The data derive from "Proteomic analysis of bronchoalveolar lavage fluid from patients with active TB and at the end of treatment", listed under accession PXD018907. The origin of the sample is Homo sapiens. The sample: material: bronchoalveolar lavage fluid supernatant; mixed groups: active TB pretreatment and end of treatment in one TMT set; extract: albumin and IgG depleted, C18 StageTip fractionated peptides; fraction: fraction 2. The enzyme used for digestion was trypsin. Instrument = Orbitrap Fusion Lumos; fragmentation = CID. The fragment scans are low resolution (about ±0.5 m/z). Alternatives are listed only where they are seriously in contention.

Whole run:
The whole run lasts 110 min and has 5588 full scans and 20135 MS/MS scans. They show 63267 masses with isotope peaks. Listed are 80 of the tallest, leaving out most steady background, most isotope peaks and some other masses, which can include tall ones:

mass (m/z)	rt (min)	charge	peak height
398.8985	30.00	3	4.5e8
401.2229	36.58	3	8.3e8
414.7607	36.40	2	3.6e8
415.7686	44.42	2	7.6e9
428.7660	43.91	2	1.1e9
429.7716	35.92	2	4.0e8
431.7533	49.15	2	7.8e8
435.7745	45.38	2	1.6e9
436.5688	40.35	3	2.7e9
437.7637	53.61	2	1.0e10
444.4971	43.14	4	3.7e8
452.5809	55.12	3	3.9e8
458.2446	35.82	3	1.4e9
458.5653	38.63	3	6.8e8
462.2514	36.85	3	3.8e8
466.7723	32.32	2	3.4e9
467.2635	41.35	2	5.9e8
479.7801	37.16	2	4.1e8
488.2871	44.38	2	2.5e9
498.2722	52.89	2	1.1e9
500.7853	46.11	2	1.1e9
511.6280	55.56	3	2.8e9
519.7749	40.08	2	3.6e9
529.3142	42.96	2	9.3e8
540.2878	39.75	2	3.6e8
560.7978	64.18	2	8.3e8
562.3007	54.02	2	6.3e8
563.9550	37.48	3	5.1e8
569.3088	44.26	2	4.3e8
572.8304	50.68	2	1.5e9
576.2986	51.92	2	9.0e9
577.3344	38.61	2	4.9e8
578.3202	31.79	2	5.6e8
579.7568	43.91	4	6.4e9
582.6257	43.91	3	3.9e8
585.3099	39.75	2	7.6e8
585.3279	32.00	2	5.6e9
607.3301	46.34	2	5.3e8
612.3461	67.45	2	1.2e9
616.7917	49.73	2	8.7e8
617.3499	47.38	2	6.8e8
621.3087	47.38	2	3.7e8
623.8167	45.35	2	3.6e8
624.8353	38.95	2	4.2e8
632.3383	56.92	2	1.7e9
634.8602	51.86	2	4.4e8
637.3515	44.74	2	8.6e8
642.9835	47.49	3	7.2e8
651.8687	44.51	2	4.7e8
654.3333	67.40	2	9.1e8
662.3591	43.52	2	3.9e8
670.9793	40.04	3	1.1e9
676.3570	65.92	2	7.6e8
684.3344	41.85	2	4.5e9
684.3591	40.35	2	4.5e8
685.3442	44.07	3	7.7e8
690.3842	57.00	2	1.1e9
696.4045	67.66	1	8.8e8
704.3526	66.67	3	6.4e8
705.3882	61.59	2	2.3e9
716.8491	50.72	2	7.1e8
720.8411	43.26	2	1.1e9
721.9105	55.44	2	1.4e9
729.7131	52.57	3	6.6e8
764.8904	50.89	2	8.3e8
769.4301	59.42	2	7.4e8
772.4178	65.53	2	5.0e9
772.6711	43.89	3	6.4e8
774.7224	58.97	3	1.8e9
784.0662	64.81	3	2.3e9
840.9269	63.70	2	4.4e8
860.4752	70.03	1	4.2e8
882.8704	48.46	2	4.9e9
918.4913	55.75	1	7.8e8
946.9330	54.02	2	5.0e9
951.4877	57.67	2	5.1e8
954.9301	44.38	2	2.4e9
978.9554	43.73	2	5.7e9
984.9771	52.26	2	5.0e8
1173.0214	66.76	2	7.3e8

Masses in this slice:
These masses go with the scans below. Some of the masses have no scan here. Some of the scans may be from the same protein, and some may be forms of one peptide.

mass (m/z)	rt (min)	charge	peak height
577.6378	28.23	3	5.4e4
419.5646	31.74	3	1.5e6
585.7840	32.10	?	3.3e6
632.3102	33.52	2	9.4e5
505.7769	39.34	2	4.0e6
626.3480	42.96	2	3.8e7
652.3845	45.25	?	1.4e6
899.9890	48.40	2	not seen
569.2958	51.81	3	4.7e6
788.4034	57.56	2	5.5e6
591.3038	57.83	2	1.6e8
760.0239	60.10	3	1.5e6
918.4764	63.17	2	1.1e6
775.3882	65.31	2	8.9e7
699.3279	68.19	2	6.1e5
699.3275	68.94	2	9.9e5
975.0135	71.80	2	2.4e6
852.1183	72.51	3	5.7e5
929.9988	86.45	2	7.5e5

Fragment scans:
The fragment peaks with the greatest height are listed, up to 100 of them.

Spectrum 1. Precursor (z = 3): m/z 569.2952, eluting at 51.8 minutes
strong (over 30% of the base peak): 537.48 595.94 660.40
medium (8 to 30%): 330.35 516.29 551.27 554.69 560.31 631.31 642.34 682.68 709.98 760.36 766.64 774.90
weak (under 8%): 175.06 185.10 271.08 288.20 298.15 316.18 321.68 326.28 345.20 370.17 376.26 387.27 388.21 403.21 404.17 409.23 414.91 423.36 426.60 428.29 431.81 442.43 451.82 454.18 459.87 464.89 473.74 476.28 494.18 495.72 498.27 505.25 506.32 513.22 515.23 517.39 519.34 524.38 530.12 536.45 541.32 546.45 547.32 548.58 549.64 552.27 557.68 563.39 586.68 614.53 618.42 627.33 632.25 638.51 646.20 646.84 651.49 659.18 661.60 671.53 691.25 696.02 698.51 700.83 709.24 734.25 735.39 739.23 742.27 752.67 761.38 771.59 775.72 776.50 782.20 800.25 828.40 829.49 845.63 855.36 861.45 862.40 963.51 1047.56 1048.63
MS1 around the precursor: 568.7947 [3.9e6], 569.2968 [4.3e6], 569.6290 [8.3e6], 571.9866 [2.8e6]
Fragment matches:
ion	m/z
b_8++	595.94
b_9++	660.40
b_10++	709.98
y_4	516.29
b_11++	766.64
y_5	631.31
b_4-NH3	642.34
b_4++	330.35
y_6	760.36
y_3	387.27
y_7	861.45
y_5++	316.18
y_8++	524.38
y_8	1047.56
y_1	175.06
b_6++	473.74
b_5-NH3	828.40
y_4 isotope	517.39
y_5 isotope	632.25
y_7 isotope	862.40
y_6 isotope	761.38
y_3 isotope	388.21
y_8 isotope	1048.63
b_5-NH3 isotope	829.49
Top candidate: [TMT6plex]-RSGEWTEDEVLR
Match confidence: firm, 98%
Lower-ranked matches: none close

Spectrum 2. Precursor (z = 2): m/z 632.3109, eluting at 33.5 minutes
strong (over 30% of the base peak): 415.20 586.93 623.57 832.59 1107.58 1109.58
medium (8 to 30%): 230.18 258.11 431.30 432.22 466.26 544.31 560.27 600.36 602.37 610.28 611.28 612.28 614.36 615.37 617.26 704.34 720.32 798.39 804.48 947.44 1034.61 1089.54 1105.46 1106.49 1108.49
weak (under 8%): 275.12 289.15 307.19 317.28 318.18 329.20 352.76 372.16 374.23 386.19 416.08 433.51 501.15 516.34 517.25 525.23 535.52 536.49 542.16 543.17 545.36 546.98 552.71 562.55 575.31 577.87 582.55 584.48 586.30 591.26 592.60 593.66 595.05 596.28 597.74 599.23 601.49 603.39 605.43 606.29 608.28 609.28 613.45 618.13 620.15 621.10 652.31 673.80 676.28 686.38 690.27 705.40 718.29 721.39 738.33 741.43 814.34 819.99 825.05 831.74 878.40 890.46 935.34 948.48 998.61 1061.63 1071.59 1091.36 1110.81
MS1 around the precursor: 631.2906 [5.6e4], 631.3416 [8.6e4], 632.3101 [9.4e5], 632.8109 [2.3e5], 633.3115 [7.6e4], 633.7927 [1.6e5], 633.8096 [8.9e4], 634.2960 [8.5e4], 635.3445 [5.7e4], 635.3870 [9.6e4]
Fragment matches:
ion	m/z
b_6	832.59
parent-H2O++	623.57
y_3-NH3	415.20
b_4	544.31
b_5	704.34
y_8	947.44
y_3	432.22
a_6	804.48
b_8	1089.54
b_3	431.30
y_5	720.32
y_4	560.27
b_1	317.28
y_7	890.46
y_3-NH3 isotope	416.08
a_1	289.15
b_4 isotope	545.36
y_8 isotope	948.48
b_6-H2O	814.34
b_5 isotope	705.40
b_5-H2O	686.38
b_8-H2O	1071.59
b_2	374.23
Top candidate: [TMT6plex]-SGGLC[Carbamidomethyl]QPC[Carbamidomethyl]R
Match confidence: firm, 99%
Lower-ranked matches: none close

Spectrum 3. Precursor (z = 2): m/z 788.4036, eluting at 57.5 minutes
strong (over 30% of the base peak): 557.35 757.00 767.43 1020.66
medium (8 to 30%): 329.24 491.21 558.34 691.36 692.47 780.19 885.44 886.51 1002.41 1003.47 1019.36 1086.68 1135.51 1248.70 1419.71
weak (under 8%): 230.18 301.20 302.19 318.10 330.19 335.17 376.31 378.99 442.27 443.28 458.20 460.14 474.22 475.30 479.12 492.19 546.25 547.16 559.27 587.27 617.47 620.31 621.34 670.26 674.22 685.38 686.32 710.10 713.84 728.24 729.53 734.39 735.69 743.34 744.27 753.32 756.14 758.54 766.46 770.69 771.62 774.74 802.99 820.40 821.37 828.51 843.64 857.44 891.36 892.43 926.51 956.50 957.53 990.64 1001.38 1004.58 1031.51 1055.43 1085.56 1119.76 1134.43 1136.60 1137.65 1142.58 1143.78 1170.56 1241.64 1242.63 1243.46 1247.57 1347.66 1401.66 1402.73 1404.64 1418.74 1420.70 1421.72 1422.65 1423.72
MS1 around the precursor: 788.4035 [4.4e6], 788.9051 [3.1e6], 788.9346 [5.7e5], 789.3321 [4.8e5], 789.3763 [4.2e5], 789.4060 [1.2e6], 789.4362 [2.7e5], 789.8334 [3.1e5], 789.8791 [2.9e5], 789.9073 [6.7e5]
Fragment matches:
ion	m/z
b_3	557.35
parent-NH3++	780.19
y_4	491.21
y_9	1019.36
y_6	691.36
b_1	329.24
y_9-NH3	1002.41
b_6	885.44
b_8	1085.56
b_2	442.27
a_1	301.20
y_11	1247.57
b_4	685.38
y_10	1134.43
y_9-H2O	1001.38
y_8	891.36
y_7	820.40
b_7	956.50
y_2-NH3	318.10
y_5	620.31
y_5 isotope	621.34
Top candidate: [TMT6plex]-VLDQAEAEGVC[Carbamidomethyl]R
Match confidence: firm, 99%
Lower-ranked matches: none close

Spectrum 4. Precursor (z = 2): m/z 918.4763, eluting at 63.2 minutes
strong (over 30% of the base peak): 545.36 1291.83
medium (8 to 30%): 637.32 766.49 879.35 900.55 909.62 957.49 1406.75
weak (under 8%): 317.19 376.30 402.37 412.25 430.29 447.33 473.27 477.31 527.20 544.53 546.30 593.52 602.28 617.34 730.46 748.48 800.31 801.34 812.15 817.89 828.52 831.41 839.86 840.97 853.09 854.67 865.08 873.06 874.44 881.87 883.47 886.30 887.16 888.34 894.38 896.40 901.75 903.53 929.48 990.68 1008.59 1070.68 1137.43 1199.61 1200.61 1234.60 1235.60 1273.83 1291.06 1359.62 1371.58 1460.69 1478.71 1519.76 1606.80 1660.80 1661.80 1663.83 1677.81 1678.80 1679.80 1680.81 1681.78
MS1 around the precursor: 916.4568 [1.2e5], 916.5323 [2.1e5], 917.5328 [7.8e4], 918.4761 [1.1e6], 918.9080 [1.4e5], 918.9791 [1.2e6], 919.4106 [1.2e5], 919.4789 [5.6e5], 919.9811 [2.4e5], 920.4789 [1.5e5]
Fragment matches:
ion	m/z
y_9	1291.83
b_3	545.36
parent-H2O++	909.62
y_3	637.32
y_5	879.35
y_4	766.49
y_10	1406.75
b_7	957.49
y_6	1008.59
b_6	828.52
b_9	1199.61
y_8	1234.60
b_4	602.28
y_1	376.30
b_8	1070.68
b_2	430.29
b_3 isotope	546.30
y_9-H2O	1273.83
b_1	317.19
y_11	1519.76
b_11	1460.69
a_2	402.37
b_3-H2O	527.20
y_2	477.31
y_6-H2O	990.68
b_10	1359.62
y_8 isotope	1235.60
b_9 isotope	1200.61
Top candidate: [TMT6plex]-SLDGPEEIEC[Carbamidomethyl]TK[TMT6plex]
Match confidence: firm, 99%
Lower-ranked matches: none close

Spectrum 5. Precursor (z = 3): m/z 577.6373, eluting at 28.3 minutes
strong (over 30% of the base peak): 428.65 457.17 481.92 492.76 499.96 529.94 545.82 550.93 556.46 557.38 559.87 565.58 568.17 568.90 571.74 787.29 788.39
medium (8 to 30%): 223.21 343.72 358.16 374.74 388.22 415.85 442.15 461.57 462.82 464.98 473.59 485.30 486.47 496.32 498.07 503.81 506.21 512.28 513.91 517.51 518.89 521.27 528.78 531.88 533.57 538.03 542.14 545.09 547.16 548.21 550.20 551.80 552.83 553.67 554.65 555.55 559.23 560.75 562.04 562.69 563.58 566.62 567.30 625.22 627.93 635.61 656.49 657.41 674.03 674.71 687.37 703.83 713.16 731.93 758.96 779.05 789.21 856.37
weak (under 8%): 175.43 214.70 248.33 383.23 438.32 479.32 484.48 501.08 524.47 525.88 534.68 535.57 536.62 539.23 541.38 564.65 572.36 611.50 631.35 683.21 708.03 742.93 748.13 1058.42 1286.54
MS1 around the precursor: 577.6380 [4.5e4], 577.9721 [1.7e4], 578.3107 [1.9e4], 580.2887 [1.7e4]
Fragment matches:
ion	m/z
parent-H2O+++	571.74
b_7++	492.76
b_4	656.49
y_6++	374.74
y_3++	223.21
b_12++	779.05
b_4 isotope	657.41
y_12++	687.37
b_2	486.47
b_1	358.16
b_10	1286.54
y_1	175.43
Top candidate: [TMT6plex]-QQAVPTESTDNRR
Match confidence: firm, 99%
Lower-ranked matches: none close

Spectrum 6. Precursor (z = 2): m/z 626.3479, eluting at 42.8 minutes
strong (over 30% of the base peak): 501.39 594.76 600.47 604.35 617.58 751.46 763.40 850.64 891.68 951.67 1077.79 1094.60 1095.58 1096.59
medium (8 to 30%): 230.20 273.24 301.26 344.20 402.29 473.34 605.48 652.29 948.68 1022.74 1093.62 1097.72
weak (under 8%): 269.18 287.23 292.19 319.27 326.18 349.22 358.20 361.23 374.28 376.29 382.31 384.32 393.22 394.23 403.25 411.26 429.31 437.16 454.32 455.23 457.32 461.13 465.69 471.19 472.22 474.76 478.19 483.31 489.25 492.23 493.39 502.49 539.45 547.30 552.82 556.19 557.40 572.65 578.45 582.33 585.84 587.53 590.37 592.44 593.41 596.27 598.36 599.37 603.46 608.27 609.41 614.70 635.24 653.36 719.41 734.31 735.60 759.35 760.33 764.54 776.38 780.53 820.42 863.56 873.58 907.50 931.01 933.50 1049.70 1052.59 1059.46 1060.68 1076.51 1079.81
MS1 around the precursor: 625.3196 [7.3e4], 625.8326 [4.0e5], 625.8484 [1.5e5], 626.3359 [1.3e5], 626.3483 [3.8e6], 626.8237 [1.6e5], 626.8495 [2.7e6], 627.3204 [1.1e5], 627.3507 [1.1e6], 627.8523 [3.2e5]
Fragment matches:
ion	m/z
b_4	600.47
parent-H2O++	617.58
y_8	951.67
b_8	1077.79
b_3	501.39
b_6	891.68
b_5	763.40
y_6	751.46
y_7	850.64
b_2	402.29
b_1	301.26
y_5	652.29
b_7	948.68
y_3-NH3	344.20
a_1	273.24
a_3	473.34
y_4	489.25
b_3-H2O	483.31
y_4-NH3	472.22
y_3	361.23
b_5 isotope	764.54
a_2	374.28
b_2-H2O	384.32
b_3 isotope	502.49
b_8-NH3	1060.68
y_8-H2O	933.50
y_5 isotope	653.36
b_2 isotope	403.25
Top candidate: [TMT6plex]-ATVVYQGER
Match confidence: firm, 99%
Lower-ranked matches: none close

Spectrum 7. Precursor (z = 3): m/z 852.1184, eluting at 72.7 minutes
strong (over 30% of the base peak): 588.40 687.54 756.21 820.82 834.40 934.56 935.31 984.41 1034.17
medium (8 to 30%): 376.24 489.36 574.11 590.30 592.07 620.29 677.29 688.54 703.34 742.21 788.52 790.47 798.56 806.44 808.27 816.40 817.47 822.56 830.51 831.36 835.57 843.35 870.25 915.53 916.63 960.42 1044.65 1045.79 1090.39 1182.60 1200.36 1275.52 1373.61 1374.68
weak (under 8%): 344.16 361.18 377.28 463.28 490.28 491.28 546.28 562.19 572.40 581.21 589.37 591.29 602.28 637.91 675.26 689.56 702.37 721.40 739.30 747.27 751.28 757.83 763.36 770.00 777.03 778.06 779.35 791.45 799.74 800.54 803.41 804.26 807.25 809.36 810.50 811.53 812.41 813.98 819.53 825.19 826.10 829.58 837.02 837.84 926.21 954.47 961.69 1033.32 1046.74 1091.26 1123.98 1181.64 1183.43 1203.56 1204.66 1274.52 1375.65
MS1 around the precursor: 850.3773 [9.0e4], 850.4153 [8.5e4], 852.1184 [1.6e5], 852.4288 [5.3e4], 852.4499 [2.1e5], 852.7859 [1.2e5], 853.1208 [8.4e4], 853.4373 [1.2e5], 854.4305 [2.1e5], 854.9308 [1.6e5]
Fragment matches:
ion	m/z
b_13++	820.82
b_16++	984.41
b_12++	756.21
b_15++	934.56
y_4 or b_11++	687.54
y_3	588.40
y_5	816.40
y_2	489.36
b_14++	870.25
y_1	376.24
y_6	915.53
y_5 isotope	817.47
y_7	1044.65
b_11	1373.61
b_18++	1090.39
y_7 isotope	1045.79
b_6	960.42
b_10++	637.91
y_8	1181.64
b_4	702.37
y_3 isotope	589.37
y_2 isotope	490.28
b_9	1203.56
a_3	546.28
b_9++	602.28
y_1 isotope	377.28
b_10	1274.52
b_9 isotope	1204.66
b_1	344.16
Top candidate: [TMT6plex]-NTEQEEGGEAVHEVEVVIK[TMT6plex]
Match confidence: firm, 99%
Lower-ranked matches: none close

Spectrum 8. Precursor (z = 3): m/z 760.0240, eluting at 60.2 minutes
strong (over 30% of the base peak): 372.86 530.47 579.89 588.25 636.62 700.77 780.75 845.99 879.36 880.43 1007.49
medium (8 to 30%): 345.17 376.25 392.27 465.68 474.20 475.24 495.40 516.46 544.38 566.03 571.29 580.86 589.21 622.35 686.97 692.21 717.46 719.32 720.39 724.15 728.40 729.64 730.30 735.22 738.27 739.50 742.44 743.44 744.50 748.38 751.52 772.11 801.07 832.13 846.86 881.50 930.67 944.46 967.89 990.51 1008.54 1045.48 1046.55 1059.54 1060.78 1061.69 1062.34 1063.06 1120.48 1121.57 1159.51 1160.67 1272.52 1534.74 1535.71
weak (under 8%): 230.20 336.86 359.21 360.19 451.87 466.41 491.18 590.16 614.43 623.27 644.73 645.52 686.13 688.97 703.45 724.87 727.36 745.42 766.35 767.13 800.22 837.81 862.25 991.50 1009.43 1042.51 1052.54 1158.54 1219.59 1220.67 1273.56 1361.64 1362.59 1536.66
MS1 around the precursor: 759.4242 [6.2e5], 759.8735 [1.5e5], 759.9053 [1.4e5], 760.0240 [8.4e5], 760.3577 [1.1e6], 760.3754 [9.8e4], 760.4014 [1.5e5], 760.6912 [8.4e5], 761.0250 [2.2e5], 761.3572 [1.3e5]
Fragment matches:
ion	m/z
b_10++	700.77
b_7++	530.47
b_9++	636.62
y_5	588.25
b_8++	579.89
b_4++	372.86
b_11++	780.75
y_7	879.36
y_8	1007.49
b_12++	845.99
y_5 isotope	589.21
y_6	719.32
y_16++	967.89
y_9	1120.48
y_4-NH3	474.20
y_8 isotope	1008.54
y_9 isotope	1121.57
y_6 isotope	720.39
b_6++	465.68
b_1	345.17
y_12-H2O++	730.30
y_13	1534.74
b_7	1059.54
b_8	1158.54
y_10	1219.59
y_4	491.18
b_4-NH3	727.36
b_7-NH3	1042.51
b_16++	1052.54
y_10 isotope	1220.67
y_7-NH3	862.25
Top candidate: [TMT6plex]-DRQDGEEVLQC[Carbamidomethyl]MPVC[Carbamidomethyl]GR
Match confidence: firm, 99%
Lower-ranked matches: none close

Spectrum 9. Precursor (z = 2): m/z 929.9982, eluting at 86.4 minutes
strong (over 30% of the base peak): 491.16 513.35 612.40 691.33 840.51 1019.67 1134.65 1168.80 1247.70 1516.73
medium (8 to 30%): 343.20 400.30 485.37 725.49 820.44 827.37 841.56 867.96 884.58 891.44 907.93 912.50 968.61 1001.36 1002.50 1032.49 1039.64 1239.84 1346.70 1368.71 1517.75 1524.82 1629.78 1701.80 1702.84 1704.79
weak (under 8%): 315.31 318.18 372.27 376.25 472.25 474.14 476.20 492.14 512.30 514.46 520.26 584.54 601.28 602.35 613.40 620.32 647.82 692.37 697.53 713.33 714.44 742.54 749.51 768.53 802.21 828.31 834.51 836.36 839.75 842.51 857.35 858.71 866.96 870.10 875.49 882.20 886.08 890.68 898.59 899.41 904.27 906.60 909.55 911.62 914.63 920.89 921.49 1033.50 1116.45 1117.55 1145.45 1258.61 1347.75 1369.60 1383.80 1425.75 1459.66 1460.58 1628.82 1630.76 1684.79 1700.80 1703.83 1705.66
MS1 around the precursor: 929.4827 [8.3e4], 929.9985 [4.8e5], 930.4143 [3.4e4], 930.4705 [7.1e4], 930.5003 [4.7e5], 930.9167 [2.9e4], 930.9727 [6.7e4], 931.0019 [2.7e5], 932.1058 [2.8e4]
Against scan 3, this peptide measures about 283.19 Da heavier. Recurring here: that scan's y_4, y_5, y_6, y_7, y_8, y_9, y_10 and y_11. Shifted by that mass: scan 3's b_1 to 612.40 (b_4 here), b_2 to 725.49 (b_5 here), b_3 to 840.51 (b_6 here), b_4 to 968.61 (b_7 here), b_6 to 1168.80 (b_9 here).
Fragment matches:
ion	m/z
b_6	840.51
y_9	1019.67
y_11	1247.70
b_4	612.40
b_3	513.35
b_9	1168.80
y_10	1134.65
y_14	1516.73
y_6	691.33
y_4	491.16
y_12	1346.70
b_11	1368.71
y_9-NH3	1002.50
b_5	725.49
b_8	1039.64
b_2	400.30
a_3	485.37
y_8	891.44
b_7	968.61
y_9-H2O	1001.36
y_7	820.44
b_10	1239.84
b_1	343.20
y_14 isotope	1517.75
b_6 isotope	841.56
b_13	1524.82
a_4	584.54
b_14	1684.79
y_13	1459.66
b_11 isotope	1369.60
a_1	315.31
y_12 isotope	1347.75
y_5	620.32
b_12	1425.75
a_5	697.53
b_4 isotope	613.40
y_2-NH3	318.18
y_4-NH3	474.14
y_10-NH3	1117.55
y_4 isotope	492.14
y_10-H2O	1116.45
y_13 isotope	1460.58
b_3 isotope	514.46
y_6 isotope	692.37
a_2	372.27
Top candidate: [TMT6plex]-LGLVLDQAEAEGVC[Carbamidomethyl]R
Match confidence: firm, 99%
Lower-ranked matches: none close

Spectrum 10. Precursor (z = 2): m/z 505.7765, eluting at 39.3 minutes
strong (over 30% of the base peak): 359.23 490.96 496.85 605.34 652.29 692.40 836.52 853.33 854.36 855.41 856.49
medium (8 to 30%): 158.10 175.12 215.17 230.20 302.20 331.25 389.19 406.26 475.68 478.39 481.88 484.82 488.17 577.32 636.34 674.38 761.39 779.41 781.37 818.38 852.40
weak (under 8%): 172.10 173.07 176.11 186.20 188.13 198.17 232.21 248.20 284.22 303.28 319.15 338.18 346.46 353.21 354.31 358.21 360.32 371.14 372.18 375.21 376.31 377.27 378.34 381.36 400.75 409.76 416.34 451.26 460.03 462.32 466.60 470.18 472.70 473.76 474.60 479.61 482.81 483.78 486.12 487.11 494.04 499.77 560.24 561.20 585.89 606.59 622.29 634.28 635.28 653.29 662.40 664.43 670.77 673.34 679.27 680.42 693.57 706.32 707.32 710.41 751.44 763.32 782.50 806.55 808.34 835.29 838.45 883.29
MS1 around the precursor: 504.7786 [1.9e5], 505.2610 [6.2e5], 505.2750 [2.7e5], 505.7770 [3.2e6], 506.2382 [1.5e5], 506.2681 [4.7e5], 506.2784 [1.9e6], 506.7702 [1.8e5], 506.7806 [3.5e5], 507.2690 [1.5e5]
Fragment matches:
ion	m/z
parent-H2O++	496.85
y_6	652.29
b_3	605.34
b_6	836.52
b_1	359.23
b_4	692.40
b_5	779.41
y_1	175.12
a_2	478.39
a_1	331.25
y_5-NH3 or b_2-H2O	488.17
y_1-NH3	158.10
y_4	406.26
b_5-H2O	761.39
b_6-H2O	818.38
y_3-NH3	302.20
b_4-H2O	674.38
y_4-NH3	389.19
a_3	577.32
y_2-NH3	215.17
y_6-NH3	635.28
y_6 isotope	653.29
y_3	319.15
y_2	232.21
b_1 isotope	360.32
b_4 isotope	693.57
Top candidate: [TMT6plex]-EFVSSGR
Match confidence: good, 95%
Lower-ranked matches: none close

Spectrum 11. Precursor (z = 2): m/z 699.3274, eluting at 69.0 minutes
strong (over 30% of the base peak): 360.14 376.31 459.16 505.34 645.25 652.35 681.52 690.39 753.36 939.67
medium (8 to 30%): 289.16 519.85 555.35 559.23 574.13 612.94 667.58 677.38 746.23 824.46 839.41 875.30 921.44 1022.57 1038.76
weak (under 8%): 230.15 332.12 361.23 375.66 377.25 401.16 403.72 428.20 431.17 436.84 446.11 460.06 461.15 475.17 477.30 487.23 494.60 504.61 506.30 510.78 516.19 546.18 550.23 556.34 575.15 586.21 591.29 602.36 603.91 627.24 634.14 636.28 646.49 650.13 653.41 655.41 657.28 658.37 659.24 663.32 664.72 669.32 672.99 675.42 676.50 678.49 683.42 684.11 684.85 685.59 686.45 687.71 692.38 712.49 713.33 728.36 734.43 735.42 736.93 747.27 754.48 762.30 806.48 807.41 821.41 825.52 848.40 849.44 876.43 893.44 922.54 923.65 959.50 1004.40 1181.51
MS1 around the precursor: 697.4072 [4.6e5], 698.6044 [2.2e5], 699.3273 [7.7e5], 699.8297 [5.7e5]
Fragment matches:
ion	m/z
y_6	939.67
parent-H2O++	690.39
b_4	459.16
y_2	505.34
b_3	360.14
y_4	753.36
y_3	652.35
y_1	376.31
b_6	645.25
b_8-H2O	875.30
y_5	824.46
y_9++	612.94
b_9	1022.57
b_7	746.23
b_5	574.13
y_6-H2O	921.44
b_2	289.16
y_7	1038.76
y_7++	519.85
y_8++	555.35
a_3	332.12
b_7-H2O	728.36
y_4 isotope	754.48
b_4 isotope	460.06
b_8	893.44
b_8-H2O isotope	876.43
y_2 isotope	506.30
a_4	431.17
y_5-H2O	806.48
y_4-H2O	735.42
y_1 isotope	377.25
b_7 isotope	747.27
b_3 isotope	361.23
b_9-H2O	1004.40
y_5 isotope	825.52
y_3 isotope	653.41
b_5 isotope	575.15
b_6-H2O	627.24
Top candidate: [Acetyl]-MDAVDATM[Oxidation]EK[TMT6plex]
Match confidence: firm, 99%
Lower-ranked matches: none close

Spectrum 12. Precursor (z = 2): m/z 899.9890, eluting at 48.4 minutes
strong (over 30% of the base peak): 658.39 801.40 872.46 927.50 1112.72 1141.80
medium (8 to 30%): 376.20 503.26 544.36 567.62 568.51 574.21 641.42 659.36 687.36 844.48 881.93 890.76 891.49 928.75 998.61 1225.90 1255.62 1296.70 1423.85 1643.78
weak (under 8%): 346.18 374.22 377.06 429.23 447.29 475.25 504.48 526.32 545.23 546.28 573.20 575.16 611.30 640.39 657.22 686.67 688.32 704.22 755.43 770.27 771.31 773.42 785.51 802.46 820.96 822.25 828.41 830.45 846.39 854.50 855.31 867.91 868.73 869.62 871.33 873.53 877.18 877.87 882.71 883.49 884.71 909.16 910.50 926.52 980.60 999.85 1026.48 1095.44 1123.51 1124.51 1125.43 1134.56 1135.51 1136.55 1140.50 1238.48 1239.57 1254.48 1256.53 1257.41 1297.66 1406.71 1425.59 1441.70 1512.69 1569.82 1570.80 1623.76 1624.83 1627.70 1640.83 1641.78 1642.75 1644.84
Fragment matches:
ion	m/z
y_4	658.39
y_7	927.50
b_7	872.46
b_6	801.40
y_9	1112.72
b_4	574.21
y_3	544.36
b_5	687.36
y_8	998.61
b_3	503.26
y_1	376.20
b_11	1255.62
b_13	1423.85
parent-H2O++	890.76
a_7	844.48
y_11	1296.70
y_4-NH3	641.42
b_10-NH3	1124.51
b_7 isotope	873.53
b_11 isotope	1256.53
y_6	830.45
b_6 isotope	802.46
y_3-H2O	526.32
y_2	447.29
a_3	475.25
y_3 isotope	545.23
b_2	374.22
b_4 isotope	575.16
b_7-H2O	854.50
y_2-H2O	429.23
b_10-H2O	1123.51
y_7-NH3	910.50
b_5 isotope	688.32
y_8-H2O	980.60
b_11-NH3	1238.48
y_13	1512.69
b_9	1026.48
y_11 isotope	1297.66
y_5-H2O	755.43
a_2	346.18
b_13-NH3	1406.71
b_11-NH3 isotope	1239.57
b_7-H2O isotope	855.31
b_10-NH3 isotope	1125.43
y_1 isotope	377.06
Top candidate: [TMT6plex]-GSEAINAPGDNPAK[TMT6plex]
Match confidence: firm, 99%
Lower-ranked matches: none close

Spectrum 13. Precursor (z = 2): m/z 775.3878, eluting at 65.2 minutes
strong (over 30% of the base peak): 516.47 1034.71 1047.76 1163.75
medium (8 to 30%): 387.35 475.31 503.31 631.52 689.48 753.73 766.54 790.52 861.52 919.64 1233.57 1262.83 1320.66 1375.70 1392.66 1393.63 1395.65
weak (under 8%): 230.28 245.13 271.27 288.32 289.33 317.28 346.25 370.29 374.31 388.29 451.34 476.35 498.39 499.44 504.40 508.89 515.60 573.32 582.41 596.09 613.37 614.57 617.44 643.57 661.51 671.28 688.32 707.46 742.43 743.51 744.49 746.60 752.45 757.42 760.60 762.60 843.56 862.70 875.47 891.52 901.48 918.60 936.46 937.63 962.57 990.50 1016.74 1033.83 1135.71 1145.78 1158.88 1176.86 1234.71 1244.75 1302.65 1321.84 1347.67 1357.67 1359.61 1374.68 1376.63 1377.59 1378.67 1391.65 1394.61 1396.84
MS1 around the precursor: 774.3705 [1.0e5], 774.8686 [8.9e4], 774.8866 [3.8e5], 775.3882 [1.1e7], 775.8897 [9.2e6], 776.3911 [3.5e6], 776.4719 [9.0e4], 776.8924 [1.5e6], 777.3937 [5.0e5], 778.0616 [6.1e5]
Against scan 1, the neutral mass is about 156.10 Da lighter. Recurring here: that scan's y_3, y_4, y_5, y_6, y_7 and y_8.
Fragment matches:
ion	m/z
b_7	1034.71
y_4	516.47
b_8	1163.75
y_8	1047.76
b_3	503.31
b_9	1262.83
b_6	919.64
y_5	631.52
b_4	689.48
b_10	1375.70
y_3	387.35
parent-H2O++	766.54
y_10	1233.57
b_5	790.52
y_7	861.52
a_3	475.31
y_6	760.60
a_4	661.51
b_10 isotope	1376.63
y_4-H2O	498.39
b_1	317.28
b_7-H2O	1016.74
b_2	374.31
y_2-NH3	271.27
y_9	1176.86
a_6	891.52
a_8	1135.71
y_5-NH3	614.57
a_2	346.25
b_6-H2O	901.48
b_8-H2O	1145.78
b_9-H2O	1244.75
b_3 isotope	504.40
y_7 isotope	862.70
y_3 isotope	388.29
Top candidate: [TMT6plex]-SGEWTEDEVLR
Match confidence: firm, 99%
Lower-ranked matches: none close

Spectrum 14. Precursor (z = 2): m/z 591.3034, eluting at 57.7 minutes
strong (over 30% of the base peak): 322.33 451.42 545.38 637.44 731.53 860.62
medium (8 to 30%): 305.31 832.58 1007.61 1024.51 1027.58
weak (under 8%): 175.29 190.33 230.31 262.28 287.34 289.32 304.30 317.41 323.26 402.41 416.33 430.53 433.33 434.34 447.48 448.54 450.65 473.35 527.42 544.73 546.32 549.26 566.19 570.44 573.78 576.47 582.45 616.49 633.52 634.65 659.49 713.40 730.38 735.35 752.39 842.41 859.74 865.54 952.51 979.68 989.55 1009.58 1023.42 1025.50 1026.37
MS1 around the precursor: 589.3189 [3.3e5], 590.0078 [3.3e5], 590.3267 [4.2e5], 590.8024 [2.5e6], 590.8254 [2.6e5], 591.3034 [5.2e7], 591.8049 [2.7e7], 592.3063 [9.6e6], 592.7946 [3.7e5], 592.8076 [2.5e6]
Fragment matches:
ion	m/z
b_5	731.53
b_6	860.62
y_2	322.33
y_5	637.44
y_3	451.42
b_3	545.38
b_7	1007.61
a_6	832.58
y_2-NH3	305.31
b_3 isotope	546.32
parent-H2O++	582.45
b_4	616.49
b_2	430.53
y_7	865.54
b_1	317.41
y_6	752.39
y_1	175.29
a_7	979.68
Top candidate: [TMT6plex]-SLDADEFR
Match confidence: firm, 99%
Lower-ranked matches: none close

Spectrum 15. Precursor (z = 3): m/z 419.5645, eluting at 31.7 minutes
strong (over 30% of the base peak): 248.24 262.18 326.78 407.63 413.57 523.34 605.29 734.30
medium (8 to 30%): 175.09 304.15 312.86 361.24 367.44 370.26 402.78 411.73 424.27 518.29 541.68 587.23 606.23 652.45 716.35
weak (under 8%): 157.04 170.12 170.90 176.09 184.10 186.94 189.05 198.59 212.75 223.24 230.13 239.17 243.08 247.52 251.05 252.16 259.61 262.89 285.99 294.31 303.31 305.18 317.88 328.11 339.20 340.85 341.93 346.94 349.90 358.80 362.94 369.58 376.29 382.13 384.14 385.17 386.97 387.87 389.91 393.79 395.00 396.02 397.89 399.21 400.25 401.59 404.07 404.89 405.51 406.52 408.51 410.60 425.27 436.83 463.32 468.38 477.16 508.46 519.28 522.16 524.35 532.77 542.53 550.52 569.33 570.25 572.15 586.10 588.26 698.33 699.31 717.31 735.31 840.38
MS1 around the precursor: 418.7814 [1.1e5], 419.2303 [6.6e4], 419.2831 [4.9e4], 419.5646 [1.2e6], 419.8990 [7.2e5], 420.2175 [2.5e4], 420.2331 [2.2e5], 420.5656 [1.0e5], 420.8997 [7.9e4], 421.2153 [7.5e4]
Fragment matches:
ion	m/z
b_4++	326.78
parent-H2O+++	413.57
y_5	605.29
y_6	734.30
b_3++	262.18
b_3	523.34
b_5++	370.26
y_4	518.29
y_2	304.15
b_2	424.27
b_6-H2O++	411.73
b_4	652.45
b_5-H2O++	361.24
y_1	175.09
y_5 isotope	606.23
y_6-H2O	716.35
b_8++	541.68
y_6 isotope	735.31
y_3-H2O	399.21
y_5++	303.31
b_3 isotope	524.35
y_4 isotope	519.28
b_2 isotope	425.27
y_4++	259.61
Top candidate: [TMT6plex]-HGVESTLER
Match confidence: firm, 99%
Lower-ranked matches: none close

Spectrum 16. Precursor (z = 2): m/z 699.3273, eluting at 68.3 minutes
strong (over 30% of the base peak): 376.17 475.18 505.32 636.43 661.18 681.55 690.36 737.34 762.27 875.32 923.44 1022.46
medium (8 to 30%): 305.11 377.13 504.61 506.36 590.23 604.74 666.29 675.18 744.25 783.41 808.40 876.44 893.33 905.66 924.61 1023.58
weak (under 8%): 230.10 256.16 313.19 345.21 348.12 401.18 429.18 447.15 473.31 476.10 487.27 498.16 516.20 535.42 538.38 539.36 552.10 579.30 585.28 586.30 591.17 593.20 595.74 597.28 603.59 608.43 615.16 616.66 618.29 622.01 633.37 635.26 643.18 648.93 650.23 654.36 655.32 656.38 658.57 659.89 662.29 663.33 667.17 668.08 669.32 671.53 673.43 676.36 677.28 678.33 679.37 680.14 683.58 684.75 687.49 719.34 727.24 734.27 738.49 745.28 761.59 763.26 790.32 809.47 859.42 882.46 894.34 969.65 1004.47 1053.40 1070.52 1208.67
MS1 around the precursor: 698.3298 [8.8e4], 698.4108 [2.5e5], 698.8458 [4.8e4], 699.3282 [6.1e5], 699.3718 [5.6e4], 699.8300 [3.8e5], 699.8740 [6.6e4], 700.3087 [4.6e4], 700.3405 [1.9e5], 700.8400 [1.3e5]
Fragment matches:
ion	m/z
y_2	505.32
y_1 or b_3	376.17
parent-H2O++	690.36
y_3	636.43
y_6	923.44
b_8-H2O	875.32
y_4	737.34
b_4	475.18
b_7	762.27
b_6	661.18
y_7	1022.46
b_7-H2O	744.25
b_5	590.23
y_5	808.40
b_8	893.33
b_2	305.11
b_8-H2O isotope	876.44
y_9++	604.74
y_6 isotope	924.61
y_2 isotope	506.36
y_7 isotope	1023.58
b_7 isotope	763.26
y_4 isotope	738.49
y_2-H2O	487.27
b_6 isotope	662.29
b_4 isotope	476.10
a_4	447.15
y_4-H2O	719.34
b_6-H2O	643.18
y_5 isotope	809.47
a_3	348.12
b_8 isotope	894.34
b_7-H2O isotope	745.28
b_5 isotope	591.17
a_7	734.27
y_9	1208.67
Top candidate: [Acetyl]-M[Oxidation]DAVDATMEK[TMT6plex]
Match confidence: firm, 99%
Lower-ranked matches: none close

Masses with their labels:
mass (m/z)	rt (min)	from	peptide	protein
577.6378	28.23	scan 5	[TMT6plex]-QQAVPTESTDNRR	EIF4G1
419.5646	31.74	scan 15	[TMT6plex]-HGVESTLER	EIF4G1
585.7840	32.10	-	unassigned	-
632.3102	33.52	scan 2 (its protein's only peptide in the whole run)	[TMT6plex]-SGGLC[Carbamidomethyl]QPC[Carbamidomethyl]R	CFP (rests on one peptide)
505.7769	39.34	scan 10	[TMT6plex]-EFVSSGR	C1RL
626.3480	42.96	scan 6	[TMT6plex]-ATVVYQGER	APOH
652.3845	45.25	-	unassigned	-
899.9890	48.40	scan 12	[TMT6plex]-GSEAINAPGDNPAK[TMT6plex]	C1RL
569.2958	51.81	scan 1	[TMT6plex]-RSGEWTEDEVLR	CAPS
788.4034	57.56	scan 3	[TMT6plex]-VLDQAEAEGVC[Carbamidomethyl]R	CAPS
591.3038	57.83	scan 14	[TMT6plex]-SLDADEFR	CAPS
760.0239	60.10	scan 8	[TMT6plex]-DRQDGEEVLQC[Carbamidomethyl]MPVC[Carbamidomethyl]GR	C1RL
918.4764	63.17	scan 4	[TMT6plex]-SLDGPEEIEC[Carbamidomethyl]TK[TMT6plex]	APOH
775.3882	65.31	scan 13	[TMT6plex]-SGEWTEDEVLR	CAPS
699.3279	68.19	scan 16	[Acetyl]-M[Oxidation]DAVDATMEK[TMT6plex]	CAPS
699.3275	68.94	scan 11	[Acetyl]-MDAVDATM[Oxidation]EK[TMT6plex]	CAPS
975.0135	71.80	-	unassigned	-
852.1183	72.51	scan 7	[TMT6plex]-NTEQEEGGEAVHEVEVVIK[TMT6plex]	F10
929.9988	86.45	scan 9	[TMT6plex]-LGLVLDQAEAEGVC[Carbamidomethyl]R	CAPS

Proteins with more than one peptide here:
- Scans 1, 3, 9, 11, 13, 14 and 16: 6 peptides of Calcyphosin (CAPS, Q13938). These scans cover residues 87-96, 126-133, 139-153 and 217-228 of its 275 residues.
- Scans 4 and 6: 2 peptides of Beta-2-glycoprotein 1 (APOH, P02749). These scans cover residues 239-250 and 271-279 of its 345 residues.
- Scans 5 and 15: 2 peptides of Eukaryotic translation initiation factor 4 gamma 1 (EIF4G1, Q04637). These scans cover residues 1127-1139 and 1281-1289 of its 1599 residues.
- Scans 8, 10 and 12: 3 peptides of Complement C1r subcomponent-like protein (C1RL, Q9NZP8). These scans cover residues 127-133, 177-190 and 218-234 of its 487 residues.